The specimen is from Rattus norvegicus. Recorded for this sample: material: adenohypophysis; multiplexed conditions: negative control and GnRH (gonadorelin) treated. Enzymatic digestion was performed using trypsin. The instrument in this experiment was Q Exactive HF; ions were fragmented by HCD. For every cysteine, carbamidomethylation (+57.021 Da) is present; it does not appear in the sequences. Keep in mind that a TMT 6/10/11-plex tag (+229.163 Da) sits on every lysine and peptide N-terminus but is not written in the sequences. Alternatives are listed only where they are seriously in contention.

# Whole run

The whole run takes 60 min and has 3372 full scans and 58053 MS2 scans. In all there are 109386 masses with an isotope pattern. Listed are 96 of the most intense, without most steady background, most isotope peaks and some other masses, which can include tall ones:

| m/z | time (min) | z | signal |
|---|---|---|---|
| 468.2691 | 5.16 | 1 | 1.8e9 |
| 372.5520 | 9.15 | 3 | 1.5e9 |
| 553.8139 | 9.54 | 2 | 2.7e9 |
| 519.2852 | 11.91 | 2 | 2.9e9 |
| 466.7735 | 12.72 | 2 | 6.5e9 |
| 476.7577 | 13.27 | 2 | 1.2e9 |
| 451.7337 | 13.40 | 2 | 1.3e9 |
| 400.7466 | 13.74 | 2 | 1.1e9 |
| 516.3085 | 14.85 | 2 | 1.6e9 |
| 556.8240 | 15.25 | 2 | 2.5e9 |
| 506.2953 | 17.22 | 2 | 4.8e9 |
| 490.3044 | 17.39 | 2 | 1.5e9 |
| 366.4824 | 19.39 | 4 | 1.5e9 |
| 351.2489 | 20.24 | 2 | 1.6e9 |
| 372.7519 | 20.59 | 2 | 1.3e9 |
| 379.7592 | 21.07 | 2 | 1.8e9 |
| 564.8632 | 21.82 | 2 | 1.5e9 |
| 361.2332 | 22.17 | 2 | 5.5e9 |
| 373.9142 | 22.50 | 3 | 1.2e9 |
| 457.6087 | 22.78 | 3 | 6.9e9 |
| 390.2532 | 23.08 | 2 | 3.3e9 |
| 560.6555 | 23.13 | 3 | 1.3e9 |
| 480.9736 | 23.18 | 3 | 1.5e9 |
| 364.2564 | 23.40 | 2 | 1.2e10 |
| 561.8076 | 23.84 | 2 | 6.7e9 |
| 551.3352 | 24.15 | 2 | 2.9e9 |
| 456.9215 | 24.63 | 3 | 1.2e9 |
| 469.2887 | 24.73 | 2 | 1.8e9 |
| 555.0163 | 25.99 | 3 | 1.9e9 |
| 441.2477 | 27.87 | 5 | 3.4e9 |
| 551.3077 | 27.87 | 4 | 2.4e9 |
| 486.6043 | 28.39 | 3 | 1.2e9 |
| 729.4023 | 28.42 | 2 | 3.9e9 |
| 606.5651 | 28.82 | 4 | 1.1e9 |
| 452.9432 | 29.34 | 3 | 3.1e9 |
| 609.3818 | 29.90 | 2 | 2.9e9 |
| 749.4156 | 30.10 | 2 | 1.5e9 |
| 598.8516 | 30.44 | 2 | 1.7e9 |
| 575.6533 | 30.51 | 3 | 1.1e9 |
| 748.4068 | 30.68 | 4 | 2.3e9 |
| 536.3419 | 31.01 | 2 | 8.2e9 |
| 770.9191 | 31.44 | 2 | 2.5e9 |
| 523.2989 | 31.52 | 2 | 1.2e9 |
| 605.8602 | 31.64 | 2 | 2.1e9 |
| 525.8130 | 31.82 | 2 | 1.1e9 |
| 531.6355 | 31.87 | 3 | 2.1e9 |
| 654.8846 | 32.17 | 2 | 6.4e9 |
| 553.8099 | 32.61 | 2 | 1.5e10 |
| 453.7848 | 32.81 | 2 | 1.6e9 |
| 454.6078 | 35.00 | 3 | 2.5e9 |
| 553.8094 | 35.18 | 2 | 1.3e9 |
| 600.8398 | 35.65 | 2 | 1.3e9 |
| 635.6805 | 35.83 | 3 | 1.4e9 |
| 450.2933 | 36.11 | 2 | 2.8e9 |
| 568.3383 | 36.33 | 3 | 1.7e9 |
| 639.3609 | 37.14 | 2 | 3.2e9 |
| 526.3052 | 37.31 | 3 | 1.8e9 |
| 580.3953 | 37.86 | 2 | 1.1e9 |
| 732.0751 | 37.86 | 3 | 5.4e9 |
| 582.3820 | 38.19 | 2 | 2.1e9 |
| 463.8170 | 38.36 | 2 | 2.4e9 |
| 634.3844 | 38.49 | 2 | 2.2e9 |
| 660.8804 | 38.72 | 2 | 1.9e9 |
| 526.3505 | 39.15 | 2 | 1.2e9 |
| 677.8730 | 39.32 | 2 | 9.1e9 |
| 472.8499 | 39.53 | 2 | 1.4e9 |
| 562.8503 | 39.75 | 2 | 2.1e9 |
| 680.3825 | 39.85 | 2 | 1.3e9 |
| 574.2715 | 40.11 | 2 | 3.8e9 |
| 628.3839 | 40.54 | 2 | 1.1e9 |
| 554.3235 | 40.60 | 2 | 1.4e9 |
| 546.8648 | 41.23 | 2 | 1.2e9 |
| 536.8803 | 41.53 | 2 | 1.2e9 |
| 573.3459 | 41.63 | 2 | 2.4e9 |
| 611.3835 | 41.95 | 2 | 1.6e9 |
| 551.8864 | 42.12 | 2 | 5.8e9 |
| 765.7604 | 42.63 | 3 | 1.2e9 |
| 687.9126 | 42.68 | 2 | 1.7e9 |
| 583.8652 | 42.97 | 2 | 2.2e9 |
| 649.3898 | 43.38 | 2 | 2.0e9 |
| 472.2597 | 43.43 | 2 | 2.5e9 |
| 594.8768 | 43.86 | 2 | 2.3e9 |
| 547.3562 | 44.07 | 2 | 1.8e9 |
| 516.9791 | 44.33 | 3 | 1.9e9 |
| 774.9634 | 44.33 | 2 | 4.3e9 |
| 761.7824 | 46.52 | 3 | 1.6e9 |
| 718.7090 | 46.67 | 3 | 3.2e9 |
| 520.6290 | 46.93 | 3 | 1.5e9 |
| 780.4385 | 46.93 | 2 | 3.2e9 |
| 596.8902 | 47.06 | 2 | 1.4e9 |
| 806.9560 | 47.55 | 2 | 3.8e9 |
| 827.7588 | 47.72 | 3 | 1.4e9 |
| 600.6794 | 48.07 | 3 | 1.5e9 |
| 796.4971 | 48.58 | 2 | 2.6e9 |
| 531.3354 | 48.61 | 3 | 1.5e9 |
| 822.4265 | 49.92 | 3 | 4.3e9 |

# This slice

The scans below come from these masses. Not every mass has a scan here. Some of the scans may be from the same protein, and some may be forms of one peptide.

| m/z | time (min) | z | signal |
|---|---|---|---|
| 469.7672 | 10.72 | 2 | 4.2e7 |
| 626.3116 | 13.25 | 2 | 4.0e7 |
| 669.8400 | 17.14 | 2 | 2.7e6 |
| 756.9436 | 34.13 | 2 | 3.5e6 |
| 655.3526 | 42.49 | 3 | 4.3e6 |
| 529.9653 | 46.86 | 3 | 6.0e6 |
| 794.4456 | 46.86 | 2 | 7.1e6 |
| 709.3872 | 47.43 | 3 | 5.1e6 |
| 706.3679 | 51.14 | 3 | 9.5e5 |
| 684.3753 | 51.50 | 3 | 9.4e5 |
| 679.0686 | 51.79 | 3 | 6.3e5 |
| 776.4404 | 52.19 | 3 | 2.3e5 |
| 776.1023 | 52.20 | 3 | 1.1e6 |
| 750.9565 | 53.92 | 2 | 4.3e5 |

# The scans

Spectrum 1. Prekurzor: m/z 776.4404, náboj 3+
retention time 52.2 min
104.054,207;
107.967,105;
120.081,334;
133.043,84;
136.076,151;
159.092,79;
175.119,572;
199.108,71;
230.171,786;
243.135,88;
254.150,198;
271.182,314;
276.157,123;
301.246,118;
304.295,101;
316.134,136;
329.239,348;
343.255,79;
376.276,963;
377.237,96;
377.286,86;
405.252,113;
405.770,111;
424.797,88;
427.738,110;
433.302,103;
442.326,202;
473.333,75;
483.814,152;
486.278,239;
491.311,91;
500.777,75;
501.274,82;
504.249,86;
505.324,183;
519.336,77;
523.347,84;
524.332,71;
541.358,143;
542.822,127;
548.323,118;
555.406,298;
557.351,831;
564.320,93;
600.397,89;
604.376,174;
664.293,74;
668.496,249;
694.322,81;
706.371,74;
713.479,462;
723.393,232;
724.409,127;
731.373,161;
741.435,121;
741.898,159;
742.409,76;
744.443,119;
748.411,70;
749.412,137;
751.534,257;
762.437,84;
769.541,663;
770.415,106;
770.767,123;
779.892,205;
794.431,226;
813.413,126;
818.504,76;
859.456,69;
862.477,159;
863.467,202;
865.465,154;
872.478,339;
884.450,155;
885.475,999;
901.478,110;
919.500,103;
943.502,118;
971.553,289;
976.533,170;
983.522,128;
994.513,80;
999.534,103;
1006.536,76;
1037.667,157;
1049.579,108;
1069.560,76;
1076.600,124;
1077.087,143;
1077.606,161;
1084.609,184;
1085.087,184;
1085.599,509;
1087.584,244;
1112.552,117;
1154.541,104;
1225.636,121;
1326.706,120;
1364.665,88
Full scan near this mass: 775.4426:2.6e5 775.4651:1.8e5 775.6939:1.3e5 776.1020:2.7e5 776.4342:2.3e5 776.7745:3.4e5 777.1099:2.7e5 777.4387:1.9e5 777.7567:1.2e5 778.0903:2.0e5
Peaks accounted for: 885.475 = y15^2; 557.351 = b3; 230.171 = whole tag; 175.119 = y1; 329.239 = b1; 872.478 = b6; 271.182 = y4^2; 971.553 = b7; 104.054 = imm. M; 442.326 = b2; 884.450 = y7-17; 541.358 = y4; 316.134 = PSM internal; 983.522 = y8-17; 813.413 = y6-17; 1076.600 = b17^2; 1225.636 = y10-17; 741.435 = b5; 301.246 = a1; 1112.552 = y9-17; 901.478 = y7; 770.415 = p-17^3; 999.534 = y17^2; 133.043 = imm. C(cam); 523.347 = y4-18; 501.274 = y8^2+i; 500.777 = y8^2; 524.332 = y4-17
Peptide call: VLDPSMVILEVACEPIRR as its M+1 isotope (90%)
Protein: Anaphase-promoting complex subunit 2 (Anapc2, F7EWF8)

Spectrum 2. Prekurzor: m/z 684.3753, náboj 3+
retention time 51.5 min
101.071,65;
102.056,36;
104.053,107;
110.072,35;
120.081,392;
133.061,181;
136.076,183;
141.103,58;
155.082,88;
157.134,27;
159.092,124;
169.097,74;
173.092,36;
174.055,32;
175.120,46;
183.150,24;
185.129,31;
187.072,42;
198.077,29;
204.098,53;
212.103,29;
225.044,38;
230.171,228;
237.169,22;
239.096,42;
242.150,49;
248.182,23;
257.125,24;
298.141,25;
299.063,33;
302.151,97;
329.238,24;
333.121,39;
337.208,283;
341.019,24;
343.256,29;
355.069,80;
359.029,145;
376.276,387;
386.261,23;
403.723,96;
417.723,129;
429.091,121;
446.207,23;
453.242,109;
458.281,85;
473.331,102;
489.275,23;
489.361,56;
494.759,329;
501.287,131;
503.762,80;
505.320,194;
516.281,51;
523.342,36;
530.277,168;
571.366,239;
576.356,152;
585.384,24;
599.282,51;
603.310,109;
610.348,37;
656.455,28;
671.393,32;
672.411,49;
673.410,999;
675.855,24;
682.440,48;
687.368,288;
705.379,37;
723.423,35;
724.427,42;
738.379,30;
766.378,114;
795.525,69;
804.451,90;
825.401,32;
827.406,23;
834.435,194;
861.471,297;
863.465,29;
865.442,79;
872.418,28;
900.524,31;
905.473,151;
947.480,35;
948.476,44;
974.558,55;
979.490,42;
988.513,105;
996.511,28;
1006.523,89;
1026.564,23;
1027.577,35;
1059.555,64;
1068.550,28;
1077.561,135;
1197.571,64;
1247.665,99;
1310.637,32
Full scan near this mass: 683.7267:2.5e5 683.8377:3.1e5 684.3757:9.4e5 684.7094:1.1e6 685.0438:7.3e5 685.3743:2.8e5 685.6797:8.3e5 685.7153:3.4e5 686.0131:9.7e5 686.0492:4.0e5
Peaks accounted for: 673.410 = y4; 120.081 = imm. F; 376.276 = y1; 861.471 = y6; 687.368 = b4; 337.208 = y4^2; 230.171 = whole tag; 834.435 = b5; 505.320 = y2; 576.356 = y3; 905.473 = b6; 1077.561 = b8; 501.287 = b3; 159.092 = imm. W; 104.053 = imm. M; 988.513 = b7-18; 1247.665 = b10; 804.451 = y5; 1006.523 = b7; 155.082 = AT-18 internal; 169.097 = PA internal; 1059.555 = b8-18; 141.103 = PA-28 internal; 974.558 = y7; 242.150 = AIG internal; 173.092 = AT internal; 102.056 = imm. E; 1027.577 = y8-18; 185.129 = AI internal; 157.134 = AI-28 internal; 298.141 = PAE internal; 386.261 = b2
Peptide call: GVDWFATAIGMPAEK (99%)
Protein: Major facilitator superfamily domain containing 10 (Mfsd10, D3ZD83)

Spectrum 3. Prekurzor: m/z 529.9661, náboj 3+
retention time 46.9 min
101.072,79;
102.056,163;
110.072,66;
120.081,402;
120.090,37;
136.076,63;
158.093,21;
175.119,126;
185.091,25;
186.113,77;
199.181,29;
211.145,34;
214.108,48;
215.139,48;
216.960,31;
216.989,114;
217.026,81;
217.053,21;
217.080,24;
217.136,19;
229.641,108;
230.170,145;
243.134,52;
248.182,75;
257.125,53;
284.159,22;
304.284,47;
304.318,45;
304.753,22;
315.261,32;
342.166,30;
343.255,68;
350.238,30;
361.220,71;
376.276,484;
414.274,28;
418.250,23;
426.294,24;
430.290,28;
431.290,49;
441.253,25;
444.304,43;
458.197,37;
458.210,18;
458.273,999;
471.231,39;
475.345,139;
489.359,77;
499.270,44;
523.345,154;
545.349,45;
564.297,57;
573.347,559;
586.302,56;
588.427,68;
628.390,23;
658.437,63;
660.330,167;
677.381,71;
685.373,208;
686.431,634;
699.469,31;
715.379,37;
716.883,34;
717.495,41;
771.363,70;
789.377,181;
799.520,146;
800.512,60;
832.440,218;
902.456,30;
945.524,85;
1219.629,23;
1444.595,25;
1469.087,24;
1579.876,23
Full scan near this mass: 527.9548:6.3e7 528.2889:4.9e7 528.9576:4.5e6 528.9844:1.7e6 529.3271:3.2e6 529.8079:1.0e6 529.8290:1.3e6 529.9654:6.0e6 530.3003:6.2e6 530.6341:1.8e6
Peaks accounted for: 458.273 = y4; 686.431 = b4; 573.347 = b3; 789.377 = y7; 660.330 = y6; 102.056 = imm. E; 799.520 = b5; 230.170 = whole tag; 175.119 = y1; 229.641 = y4^2; 361.220 = y3; 771.363 = y7-18; 343.255 = b1; 658.437 = a4; 243.134 = EL internal; 215.139 = EL-28 internal; 545.349 = a3; 499.270 = y9-18^2; 444.304 = b2; 315.261 = a1; 902.456 = y8; 185.091 = PS internal; 426.294 = b2-18; 284.159 = PSV internal; 158.093 = y1-17
Peptide call: LTELLESDPSVR (99%)
Protein: Proton-coupled zinc antiporter SLC30A9, mitochondrial (Slc30a9, A0A8I5ZUD8)

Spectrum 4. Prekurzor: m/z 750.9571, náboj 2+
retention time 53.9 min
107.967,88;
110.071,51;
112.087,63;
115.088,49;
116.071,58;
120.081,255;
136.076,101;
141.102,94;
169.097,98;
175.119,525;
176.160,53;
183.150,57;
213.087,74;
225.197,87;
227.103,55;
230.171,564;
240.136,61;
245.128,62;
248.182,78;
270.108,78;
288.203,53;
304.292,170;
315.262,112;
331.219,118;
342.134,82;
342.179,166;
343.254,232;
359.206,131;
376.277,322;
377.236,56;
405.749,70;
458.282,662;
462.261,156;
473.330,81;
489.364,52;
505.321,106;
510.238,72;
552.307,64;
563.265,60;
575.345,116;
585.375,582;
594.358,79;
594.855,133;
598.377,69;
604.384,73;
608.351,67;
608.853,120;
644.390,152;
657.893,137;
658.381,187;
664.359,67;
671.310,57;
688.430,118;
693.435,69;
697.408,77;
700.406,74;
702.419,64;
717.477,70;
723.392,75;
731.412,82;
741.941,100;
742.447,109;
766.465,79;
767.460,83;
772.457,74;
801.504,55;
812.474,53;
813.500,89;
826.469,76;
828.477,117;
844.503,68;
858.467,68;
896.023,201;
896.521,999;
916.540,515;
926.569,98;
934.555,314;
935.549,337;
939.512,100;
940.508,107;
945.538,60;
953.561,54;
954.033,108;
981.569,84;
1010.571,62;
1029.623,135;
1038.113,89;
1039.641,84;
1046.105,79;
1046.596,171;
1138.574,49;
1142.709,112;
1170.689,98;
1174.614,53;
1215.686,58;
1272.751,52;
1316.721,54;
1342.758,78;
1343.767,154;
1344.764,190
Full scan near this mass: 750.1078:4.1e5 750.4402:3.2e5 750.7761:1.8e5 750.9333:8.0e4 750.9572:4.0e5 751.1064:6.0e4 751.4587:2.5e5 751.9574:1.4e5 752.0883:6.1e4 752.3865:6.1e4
Peaks accounted for: 585.375 = y5; 230.171 = whole tag; 175.119 = y1; 916.540 = b6; 342.179 = y3-17; 462.261 = b2; 1029.623 = b7; 359.206 = y3; 688.430 = b4; 331.219 = b1; 575.345 = b3; 1142.709 = b8; 742.447 = p-17^2; 741.941 = p-18^2; 926.569 = y8; 1170.689 = y10; 1039.641 = y9; 700.406 = y6; 112.087 = imm. R-17; 245.128 = y2-17; 801.504 = b5
Peptide call: TMLLLDILPSR (99%)
Protein: CASP2 and RIPK1 domain containing adaptor with death domain (Cradd, A0ABK0LEC5)

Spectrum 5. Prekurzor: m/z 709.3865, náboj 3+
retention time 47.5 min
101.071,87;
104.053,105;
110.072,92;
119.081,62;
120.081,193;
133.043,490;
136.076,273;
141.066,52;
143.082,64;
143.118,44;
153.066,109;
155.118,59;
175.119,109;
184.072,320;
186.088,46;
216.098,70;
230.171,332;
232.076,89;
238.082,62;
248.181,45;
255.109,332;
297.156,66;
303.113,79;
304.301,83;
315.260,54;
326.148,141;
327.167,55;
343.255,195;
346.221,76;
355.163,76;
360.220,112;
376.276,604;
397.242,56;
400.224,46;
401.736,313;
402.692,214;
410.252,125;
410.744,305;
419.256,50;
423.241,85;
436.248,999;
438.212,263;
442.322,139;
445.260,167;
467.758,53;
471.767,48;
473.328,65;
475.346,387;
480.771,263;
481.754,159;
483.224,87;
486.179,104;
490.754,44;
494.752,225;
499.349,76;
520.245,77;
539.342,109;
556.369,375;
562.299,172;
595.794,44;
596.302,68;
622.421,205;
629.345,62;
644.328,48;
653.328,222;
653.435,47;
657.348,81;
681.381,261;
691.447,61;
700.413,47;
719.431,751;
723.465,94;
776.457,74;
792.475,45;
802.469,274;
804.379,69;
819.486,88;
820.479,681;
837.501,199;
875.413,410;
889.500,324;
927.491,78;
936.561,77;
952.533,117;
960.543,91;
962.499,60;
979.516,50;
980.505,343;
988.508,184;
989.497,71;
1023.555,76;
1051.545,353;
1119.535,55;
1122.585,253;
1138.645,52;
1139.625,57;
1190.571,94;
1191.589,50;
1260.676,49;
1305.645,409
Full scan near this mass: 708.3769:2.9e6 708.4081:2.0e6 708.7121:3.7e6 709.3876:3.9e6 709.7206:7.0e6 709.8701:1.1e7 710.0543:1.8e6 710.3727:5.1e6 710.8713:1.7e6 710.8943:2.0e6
Peaks accounted for: 820.479 = y5-17; 376.276 = y1; 875.413 = b6; 475.346 = y2; 230.171 = whole tag; 410.744 = y5-17^2; 622.421 = y3; 837.501 = y5; 120.081 = imm. F; 988.508 = b7; 445.260 = b2; 410.252 = y5-18^2; 104.053 = imm. M; 1190.571 = b9; 723.465 = y4; 819.486 = y5-18; 101.071 = imm. Q; 657.348 = b4; 936.561 = y6; 804.379 = b5; 629.345 = a4; 1119.535 = b8; 1138.645 = y8; 419.256 = y5^2
Peptide call: SQPDM(ox)AIMAVNTFVK (99%)
Protein: AP-1 complex subunit beta-1 (Ap1b1, P52303)

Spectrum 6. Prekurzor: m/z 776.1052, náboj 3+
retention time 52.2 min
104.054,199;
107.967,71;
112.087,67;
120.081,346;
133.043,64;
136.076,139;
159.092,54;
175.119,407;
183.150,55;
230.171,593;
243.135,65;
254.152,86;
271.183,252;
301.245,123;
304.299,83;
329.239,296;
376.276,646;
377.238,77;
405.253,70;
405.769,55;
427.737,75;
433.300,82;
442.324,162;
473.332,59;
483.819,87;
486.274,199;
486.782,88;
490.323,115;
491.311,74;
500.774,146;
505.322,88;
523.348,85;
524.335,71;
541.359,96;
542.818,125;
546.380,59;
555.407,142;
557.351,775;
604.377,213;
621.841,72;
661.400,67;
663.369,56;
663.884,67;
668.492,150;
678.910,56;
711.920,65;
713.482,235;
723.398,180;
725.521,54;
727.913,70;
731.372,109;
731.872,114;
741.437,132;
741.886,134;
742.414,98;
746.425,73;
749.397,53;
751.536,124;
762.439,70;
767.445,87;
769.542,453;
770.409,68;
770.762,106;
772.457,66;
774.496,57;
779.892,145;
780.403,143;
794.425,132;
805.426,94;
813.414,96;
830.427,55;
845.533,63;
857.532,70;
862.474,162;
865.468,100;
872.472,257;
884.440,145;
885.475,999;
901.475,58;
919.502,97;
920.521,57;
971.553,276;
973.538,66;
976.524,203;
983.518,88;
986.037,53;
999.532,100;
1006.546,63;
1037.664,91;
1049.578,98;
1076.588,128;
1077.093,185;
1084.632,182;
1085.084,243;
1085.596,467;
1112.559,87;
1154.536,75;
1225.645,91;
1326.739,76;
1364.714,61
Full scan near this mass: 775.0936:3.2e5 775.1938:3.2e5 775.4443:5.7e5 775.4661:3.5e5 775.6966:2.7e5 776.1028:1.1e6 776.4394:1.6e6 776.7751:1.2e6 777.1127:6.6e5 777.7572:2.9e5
Peaks accounted for: 885.475 = y15^2; 557.351 = b3; 230.171 = whole tag; 175.119 = y1; 329.239 = b1; 971.553 = b7; 872.472 = b6; 271.183 = y4^2; 104.054 = imm. M; 1077.093 = b17^2+i; 1084.632 = b8; 442.324 = b2; 500.774 = y8^2; 884.440 = y7-17; 741.437 = b5; 1076.588 = b17^2; 301.245 = a1; 999.532 = y17^2; 541.359 = y4; 813.414 = y6-17; 1225.645 = y10-17; 983.518 = y8-17; 1112.559 = y9-17; 523.348 = y4-18; 621.841 = y10^2; 524.335 = y4-17; 727.913 = y12^2; 112.087 = imm. R-17; 133.043 = imm. C(cam); 901.475 = y7; 830.427 = y6
Peptide call: VLDPSMVILEVACEPIRR (90%)
Protein: Anaphase-promoting complex subunit 2 (Anapc2, F7EWF8)

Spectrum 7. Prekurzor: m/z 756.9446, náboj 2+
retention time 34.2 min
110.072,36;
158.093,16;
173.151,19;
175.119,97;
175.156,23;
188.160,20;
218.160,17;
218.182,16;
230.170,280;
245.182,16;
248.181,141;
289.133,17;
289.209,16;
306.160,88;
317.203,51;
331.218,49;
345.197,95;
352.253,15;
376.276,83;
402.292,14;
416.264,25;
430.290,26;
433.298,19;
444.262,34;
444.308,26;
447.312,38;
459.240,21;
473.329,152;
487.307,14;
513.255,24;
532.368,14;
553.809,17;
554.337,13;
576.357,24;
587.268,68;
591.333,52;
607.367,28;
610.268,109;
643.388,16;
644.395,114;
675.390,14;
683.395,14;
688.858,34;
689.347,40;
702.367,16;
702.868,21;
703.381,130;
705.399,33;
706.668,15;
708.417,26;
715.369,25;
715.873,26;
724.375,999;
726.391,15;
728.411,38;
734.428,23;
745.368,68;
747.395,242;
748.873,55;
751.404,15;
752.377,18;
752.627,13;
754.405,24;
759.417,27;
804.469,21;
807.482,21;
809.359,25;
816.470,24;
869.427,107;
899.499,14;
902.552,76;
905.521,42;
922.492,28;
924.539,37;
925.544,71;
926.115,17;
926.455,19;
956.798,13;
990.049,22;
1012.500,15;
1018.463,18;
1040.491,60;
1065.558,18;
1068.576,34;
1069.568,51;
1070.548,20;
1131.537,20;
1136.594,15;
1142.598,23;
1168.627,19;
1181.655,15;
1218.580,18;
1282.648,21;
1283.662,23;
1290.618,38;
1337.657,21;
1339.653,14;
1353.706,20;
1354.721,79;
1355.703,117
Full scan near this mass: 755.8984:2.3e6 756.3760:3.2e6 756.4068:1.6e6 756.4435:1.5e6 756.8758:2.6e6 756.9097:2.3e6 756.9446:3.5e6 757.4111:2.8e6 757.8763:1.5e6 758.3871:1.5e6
Peaks accounted for: 230.170 = whole tag; 376.276 = y1; 591.333 = y8^2; 331.218 = b1; 905.521 = y6; 447.312 = y2; 444.262 = y6-18^2; 1068.576 = y7; 705.399 = y4; 607.367 = b3; 708.417 = b4; 430.290 = y2-17; 444.308 = b2; 576.357 = y3; 807.482 = b5; 804.469 = y5; 1065.558 = b7; 1181.655 = y8; 1136.594 = b8
Peptide call: TIYTVEEAK as its M+1 isotope (90%)
Protein: Pyridine nucleotide-disulfide oxidoreductase domain-containing protein 1 (Pyroxd1, Q68FS6)

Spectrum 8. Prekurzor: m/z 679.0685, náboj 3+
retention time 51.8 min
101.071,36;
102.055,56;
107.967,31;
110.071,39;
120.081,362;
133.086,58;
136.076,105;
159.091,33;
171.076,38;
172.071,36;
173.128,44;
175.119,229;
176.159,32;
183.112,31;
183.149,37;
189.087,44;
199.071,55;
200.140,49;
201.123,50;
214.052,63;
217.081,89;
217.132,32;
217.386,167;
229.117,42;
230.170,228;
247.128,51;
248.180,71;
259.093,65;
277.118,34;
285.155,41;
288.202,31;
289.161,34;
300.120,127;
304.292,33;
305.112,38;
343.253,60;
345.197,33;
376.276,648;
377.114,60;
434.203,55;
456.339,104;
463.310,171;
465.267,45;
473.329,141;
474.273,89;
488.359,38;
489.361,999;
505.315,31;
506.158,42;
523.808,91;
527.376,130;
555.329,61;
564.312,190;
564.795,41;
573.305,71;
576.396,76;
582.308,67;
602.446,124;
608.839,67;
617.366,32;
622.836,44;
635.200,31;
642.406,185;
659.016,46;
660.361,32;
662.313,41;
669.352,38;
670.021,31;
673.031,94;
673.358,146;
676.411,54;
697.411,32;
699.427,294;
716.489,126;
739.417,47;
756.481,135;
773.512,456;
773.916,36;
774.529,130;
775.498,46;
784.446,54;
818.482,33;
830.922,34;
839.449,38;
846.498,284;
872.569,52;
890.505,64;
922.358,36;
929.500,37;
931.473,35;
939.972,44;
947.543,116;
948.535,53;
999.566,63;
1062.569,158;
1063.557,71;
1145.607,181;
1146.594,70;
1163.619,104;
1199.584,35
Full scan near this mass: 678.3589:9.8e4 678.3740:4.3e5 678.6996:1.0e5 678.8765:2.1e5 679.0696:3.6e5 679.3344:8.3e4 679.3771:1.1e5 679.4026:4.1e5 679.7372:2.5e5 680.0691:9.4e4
Peaks accounted for: 489.361 = y2; 376.276 = y1; 773.512 = y5; 120.081 = imm. F; 699.427 = b5; 846.498 = b6; 230.170 = whole tag; 642.406 = b4; 1145.607 = b9-18; 1062.569 = b8; 756.481 = y5-17; 527.376 = b3; 716.489 = y4; 602.446 = y3; 947.543 = b7; 1163.619 = b9; 456.339 = b2; 217.081 = TD internal; 1146.594 = b9-17; 343.253 = b1; 199.071 = TD-18 internal; 201.123 = TV internal; 173.128 = TV-28 internal; 189.087 = TD-28 internal; 285.155 = GNI internal; 172.071 = GN internal; 183.112 = TV-18 internal
Peptide call: ILAN(deam)GFTDTVGNILK (99%)
Protein: HEAT repeat containing 5A (Heatr5a, A0ABK0LG41)

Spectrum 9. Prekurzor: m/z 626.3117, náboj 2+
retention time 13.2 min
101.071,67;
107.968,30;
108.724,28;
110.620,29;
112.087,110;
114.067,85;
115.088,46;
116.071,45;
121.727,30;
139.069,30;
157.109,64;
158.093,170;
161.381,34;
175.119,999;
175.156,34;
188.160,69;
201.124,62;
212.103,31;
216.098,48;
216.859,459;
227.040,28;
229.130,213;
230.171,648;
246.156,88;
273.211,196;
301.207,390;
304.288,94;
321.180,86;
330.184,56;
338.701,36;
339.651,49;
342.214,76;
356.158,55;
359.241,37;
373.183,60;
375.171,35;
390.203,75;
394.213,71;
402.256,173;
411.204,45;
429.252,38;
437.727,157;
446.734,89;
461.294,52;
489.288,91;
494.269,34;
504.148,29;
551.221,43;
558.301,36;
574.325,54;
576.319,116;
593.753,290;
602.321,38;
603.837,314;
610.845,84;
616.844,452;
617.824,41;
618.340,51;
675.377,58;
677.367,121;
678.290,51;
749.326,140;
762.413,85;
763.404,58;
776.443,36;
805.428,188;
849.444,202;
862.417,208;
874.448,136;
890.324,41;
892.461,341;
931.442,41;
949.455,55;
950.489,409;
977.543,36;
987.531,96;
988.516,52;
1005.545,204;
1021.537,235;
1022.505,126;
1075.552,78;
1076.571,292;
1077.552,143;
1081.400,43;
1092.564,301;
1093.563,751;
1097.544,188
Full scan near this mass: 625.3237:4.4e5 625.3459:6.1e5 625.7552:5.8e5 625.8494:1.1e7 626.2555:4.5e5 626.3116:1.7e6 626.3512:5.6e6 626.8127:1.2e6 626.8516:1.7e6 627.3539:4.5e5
Peaks accounted for: 175.119 = y1; 230.171 = whole tag; 862.417 = b5; 158.093 = y1-17; 749.326 = b4; 112.087 = imm. R-17; 390.203 = b1; 101.071 = imm. Q; 157.109 = y1-18; 373.183 = y3-17; 949.455 = b6; 574.325 = y5; 678.290 = b3; 931.442 = b6-18
Peptide call: CCQALSQR (99%)
Protein: Metaxin 2 (Mtx2, A0A8I5ZX94)
Probable co-eluting peptide: ATSSTQSLAR [z=2] - 246.156 = y2; 359.241 = y3; 402.256 = b2; 489.288 = b3; 576.319 = b4; 675.377 = y6; 677.367 = b5; 762.413 = y7; 805.428 = b6; 849.444 = y8; 892.461 = b7; 950.489 = y9; 1005.545 = b8

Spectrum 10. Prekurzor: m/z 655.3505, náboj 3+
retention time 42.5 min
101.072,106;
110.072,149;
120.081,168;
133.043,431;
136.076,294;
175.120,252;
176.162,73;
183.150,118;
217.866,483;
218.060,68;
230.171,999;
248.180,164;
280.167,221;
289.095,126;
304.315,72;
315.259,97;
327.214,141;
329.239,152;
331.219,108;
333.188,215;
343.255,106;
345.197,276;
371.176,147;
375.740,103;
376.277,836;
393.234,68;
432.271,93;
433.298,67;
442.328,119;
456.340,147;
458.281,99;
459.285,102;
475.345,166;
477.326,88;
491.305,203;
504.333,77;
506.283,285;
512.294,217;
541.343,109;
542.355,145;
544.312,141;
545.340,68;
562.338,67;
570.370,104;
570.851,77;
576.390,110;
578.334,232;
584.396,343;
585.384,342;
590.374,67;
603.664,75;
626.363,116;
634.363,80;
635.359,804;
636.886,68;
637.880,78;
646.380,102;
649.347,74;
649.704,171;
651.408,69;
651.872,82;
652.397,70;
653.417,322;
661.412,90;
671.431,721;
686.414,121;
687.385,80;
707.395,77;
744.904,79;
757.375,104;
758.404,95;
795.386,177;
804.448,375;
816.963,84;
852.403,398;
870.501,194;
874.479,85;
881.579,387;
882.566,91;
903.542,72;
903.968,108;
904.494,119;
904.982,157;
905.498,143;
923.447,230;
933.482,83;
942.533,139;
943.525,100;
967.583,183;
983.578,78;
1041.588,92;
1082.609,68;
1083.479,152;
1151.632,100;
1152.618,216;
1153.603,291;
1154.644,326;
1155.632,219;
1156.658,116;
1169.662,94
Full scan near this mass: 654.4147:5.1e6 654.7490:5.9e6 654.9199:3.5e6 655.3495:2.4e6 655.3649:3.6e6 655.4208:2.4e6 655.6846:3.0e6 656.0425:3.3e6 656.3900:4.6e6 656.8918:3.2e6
Peaks accounted for: 230.171 = whole tag; 376.277 = y1; 635.359 = y4; 671.431 = b4; 133.043 = imm. C(cam); 852.403 = y6; 881.579 = b6; 584.396 = b3; 653.417 = b4-18; 578.334 = y3; 923.447 = y7; 1152.618 = b9-17; 491.305 = y2; 795.386 = y5; 1083.479 = y8; 371.176 = PLC internal; 456.340 = b2; 289.095 = CAG internal; 101.072 = imm. Q; 343.255 = b1; 1151.632 = b9-18; 315.259 = a1; 1169.662 = b9; 1041.588 = b7; 649.347 = p-18^3
Peptide call: LLQSPLCAGCGSDK (99%)
Protein: Anaphase-promoting complex subunit 2 (Anapc2, F7EWF8)

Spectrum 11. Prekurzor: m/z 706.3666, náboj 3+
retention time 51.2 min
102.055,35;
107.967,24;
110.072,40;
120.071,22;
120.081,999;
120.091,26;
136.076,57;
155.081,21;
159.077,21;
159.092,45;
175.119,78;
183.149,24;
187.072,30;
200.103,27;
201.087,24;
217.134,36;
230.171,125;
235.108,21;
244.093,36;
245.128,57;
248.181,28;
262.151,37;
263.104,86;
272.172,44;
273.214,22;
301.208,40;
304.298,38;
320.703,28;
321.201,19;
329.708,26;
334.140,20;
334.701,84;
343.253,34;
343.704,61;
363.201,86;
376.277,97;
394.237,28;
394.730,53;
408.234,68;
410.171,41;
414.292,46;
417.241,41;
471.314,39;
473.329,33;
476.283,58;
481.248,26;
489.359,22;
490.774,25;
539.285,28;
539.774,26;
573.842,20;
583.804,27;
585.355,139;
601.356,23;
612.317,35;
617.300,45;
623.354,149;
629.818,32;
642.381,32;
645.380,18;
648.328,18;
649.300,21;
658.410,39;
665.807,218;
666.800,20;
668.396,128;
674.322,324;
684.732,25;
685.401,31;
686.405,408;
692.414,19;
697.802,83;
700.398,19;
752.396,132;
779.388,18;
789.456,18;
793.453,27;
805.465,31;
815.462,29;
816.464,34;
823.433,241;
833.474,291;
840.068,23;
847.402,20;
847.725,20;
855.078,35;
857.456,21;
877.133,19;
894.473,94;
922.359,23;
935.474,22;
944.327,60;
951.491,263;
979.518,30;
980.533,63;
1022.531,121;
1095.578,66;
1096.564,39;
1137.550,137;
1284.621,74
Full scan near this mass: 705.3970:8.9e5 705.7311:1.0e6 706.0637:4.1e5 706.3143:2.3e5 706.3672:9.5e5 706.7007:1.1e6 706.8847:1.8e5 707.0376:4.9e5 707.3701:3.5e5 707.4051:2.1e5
Peaks accounted for: 120.081 = imm. F; 686.405 = b5; 833.474 = b6; 951.491 = y9; 823.433 = y7; 623.354 = y5; 585.355 = b4; 1137.550 = y11; 752.396 = y6; 668.396 = b5-18; 230.171 = whole tag; 1022.531 = y10; 894.473 = y8; 263.104 = FD internal; 363.201 = y3; 175.119 = y1; 1284.621 = y12; 1095.578 = b8; 980.533 = b7; 476.283 = y4; 245.128 = y2-17; 414.292 = b2; 410.171 = FFD internal; 301.208 = b1; 658.410 = a5; 471.314 = b3; 262.151 = y2; 244.093 = DAG internal; 102.055 = imm. E; 187.072 = DA internal; 815.462 = b6-18; 200.103 = AGA internal; 201.087 = AE internal; 273.214 = a1; 235.108 = FD-28 internal; 159.077 = DA-28 internal; 334.140 = FDA internal
Peptide call: AIGNTFFDAGAAEFLTSR (99%)
Protein: Pyridine nucleotide-disulfide oxidoreductase domain-containing protein 1 (Pyroxd1, Q68FS6)

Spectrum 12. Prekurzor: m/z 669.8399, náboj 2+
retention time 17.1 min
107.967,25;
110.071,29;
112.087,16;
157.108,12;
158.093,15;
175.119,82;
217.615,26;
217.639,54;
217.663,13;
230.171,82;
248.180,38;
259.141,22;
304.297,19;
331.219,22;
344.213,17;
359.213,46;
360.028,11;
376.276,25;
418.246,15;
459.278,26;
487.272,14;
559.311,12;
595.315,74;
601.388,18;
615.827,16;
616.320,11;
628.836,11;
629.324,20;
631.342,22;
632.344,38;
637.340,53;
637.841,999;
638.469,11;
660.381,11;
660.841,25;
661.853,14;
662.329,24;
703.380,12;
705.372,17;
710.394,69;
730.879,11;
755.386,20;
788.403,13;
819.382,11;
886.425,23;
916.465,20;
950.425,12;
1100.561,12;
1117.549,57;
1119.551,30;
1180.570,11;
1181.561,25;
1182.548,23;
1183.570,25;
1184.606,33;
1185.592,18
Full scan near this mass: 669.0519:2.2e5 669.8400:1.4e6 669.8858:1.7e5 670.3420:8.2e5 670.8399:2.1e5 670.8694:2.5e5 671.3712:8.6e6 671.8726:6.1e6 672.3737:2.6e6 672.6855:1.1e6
Peaks accounted for: 637.841 = p-64^2; 230.171 = whole tag; 175.119 = y1; 359.213 = b1; 459.278 = a2; 886.425 = b6-64; 259.141 = y2-17; 331.219 = a1; 916.465 = y8-64; 755.386 = b5-64; 705.372 = y6; 112.087 = imm. R-17; 158.093 = y1-17; 487.272 = b2; 788.403 = y7-64; 1100.561 = b8-64; 950.425 = b6; 157.108 = y1-18; 819.382 = b5
Peptide call: EQM(ox)GQMLTR (90%)
Protein: Glutamine-rich 1 (Qrich1, A0A8I6AW46)

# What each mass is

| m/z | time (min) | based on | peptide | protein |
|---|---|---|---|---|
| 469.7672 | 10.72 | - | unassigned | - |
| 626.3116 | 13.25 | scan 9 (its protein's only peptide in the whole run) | CCQALSQR | Mtx2 (rests on one peptide) |
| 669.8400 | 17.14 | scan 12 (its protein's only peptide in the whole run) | EQM(ox)GQMLTR | Qrich1 (rests on one peptide) |
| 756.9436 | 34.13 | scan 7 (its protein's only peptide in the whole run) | TIYTVEEAK as its M+1 isotope | Pyroxd1 (rests on one peptide) |
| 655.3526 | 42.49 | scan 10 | LLQSPLCAGCGSDK | Anapc2 |
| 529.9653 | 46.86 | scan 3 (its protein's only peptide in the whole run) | LTELLESDPSVR | Slc30a9 (rests on one peptide) |
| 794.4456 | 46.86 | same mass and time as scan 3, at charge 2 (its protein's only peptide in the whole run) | LTELLESDPSVR | Slc30a9 (rests on one peptide) |
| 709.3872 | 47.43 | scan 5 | SQPDM(ox)AIMAVNTFVK | Ap1b1 |
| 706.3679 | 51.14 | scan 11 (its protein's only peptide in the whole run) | AIGNTFFDAGAAEFLTSR | Pyroxd1 (rests on one peptide) |
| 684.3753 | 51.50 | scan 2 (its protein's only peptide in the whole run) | GVDWFATAIGMPAEK | Mfsd10 (rests on one peptide) |
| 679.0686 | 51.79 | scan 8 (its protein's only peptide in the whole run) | ILAN(deam)GFTDTVGNILK | Heatr5a (rests on one peptide) |
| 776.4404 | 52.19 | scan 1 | VLDPSMVILEVACEPIRR as its M+1 isotope | Anapc2 |
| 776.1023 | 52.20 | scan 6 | VLDPSMVILEVACEPIRR | Anapc2 |
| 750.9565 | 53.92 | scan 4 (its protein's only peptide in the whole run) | TMLLLDILPSR | Cradd (rests on one peptide) |

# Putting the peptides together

- Scans 1, 6 and 10: 2 peptides of Anaphase-promoting complex subunit 2 (Anapc2, F7EWF8). These scans cover residues 229-242 and 423-440 of its 897 residues.
- Scans 7 and 11: 2 peptides of Pyridine nucleotide-disulfide oxidoreductase domain-containing protein 1 (Pyroxd1, Q68FS6). These scans cover residues 176-193 and 208-216 of its 498 residues.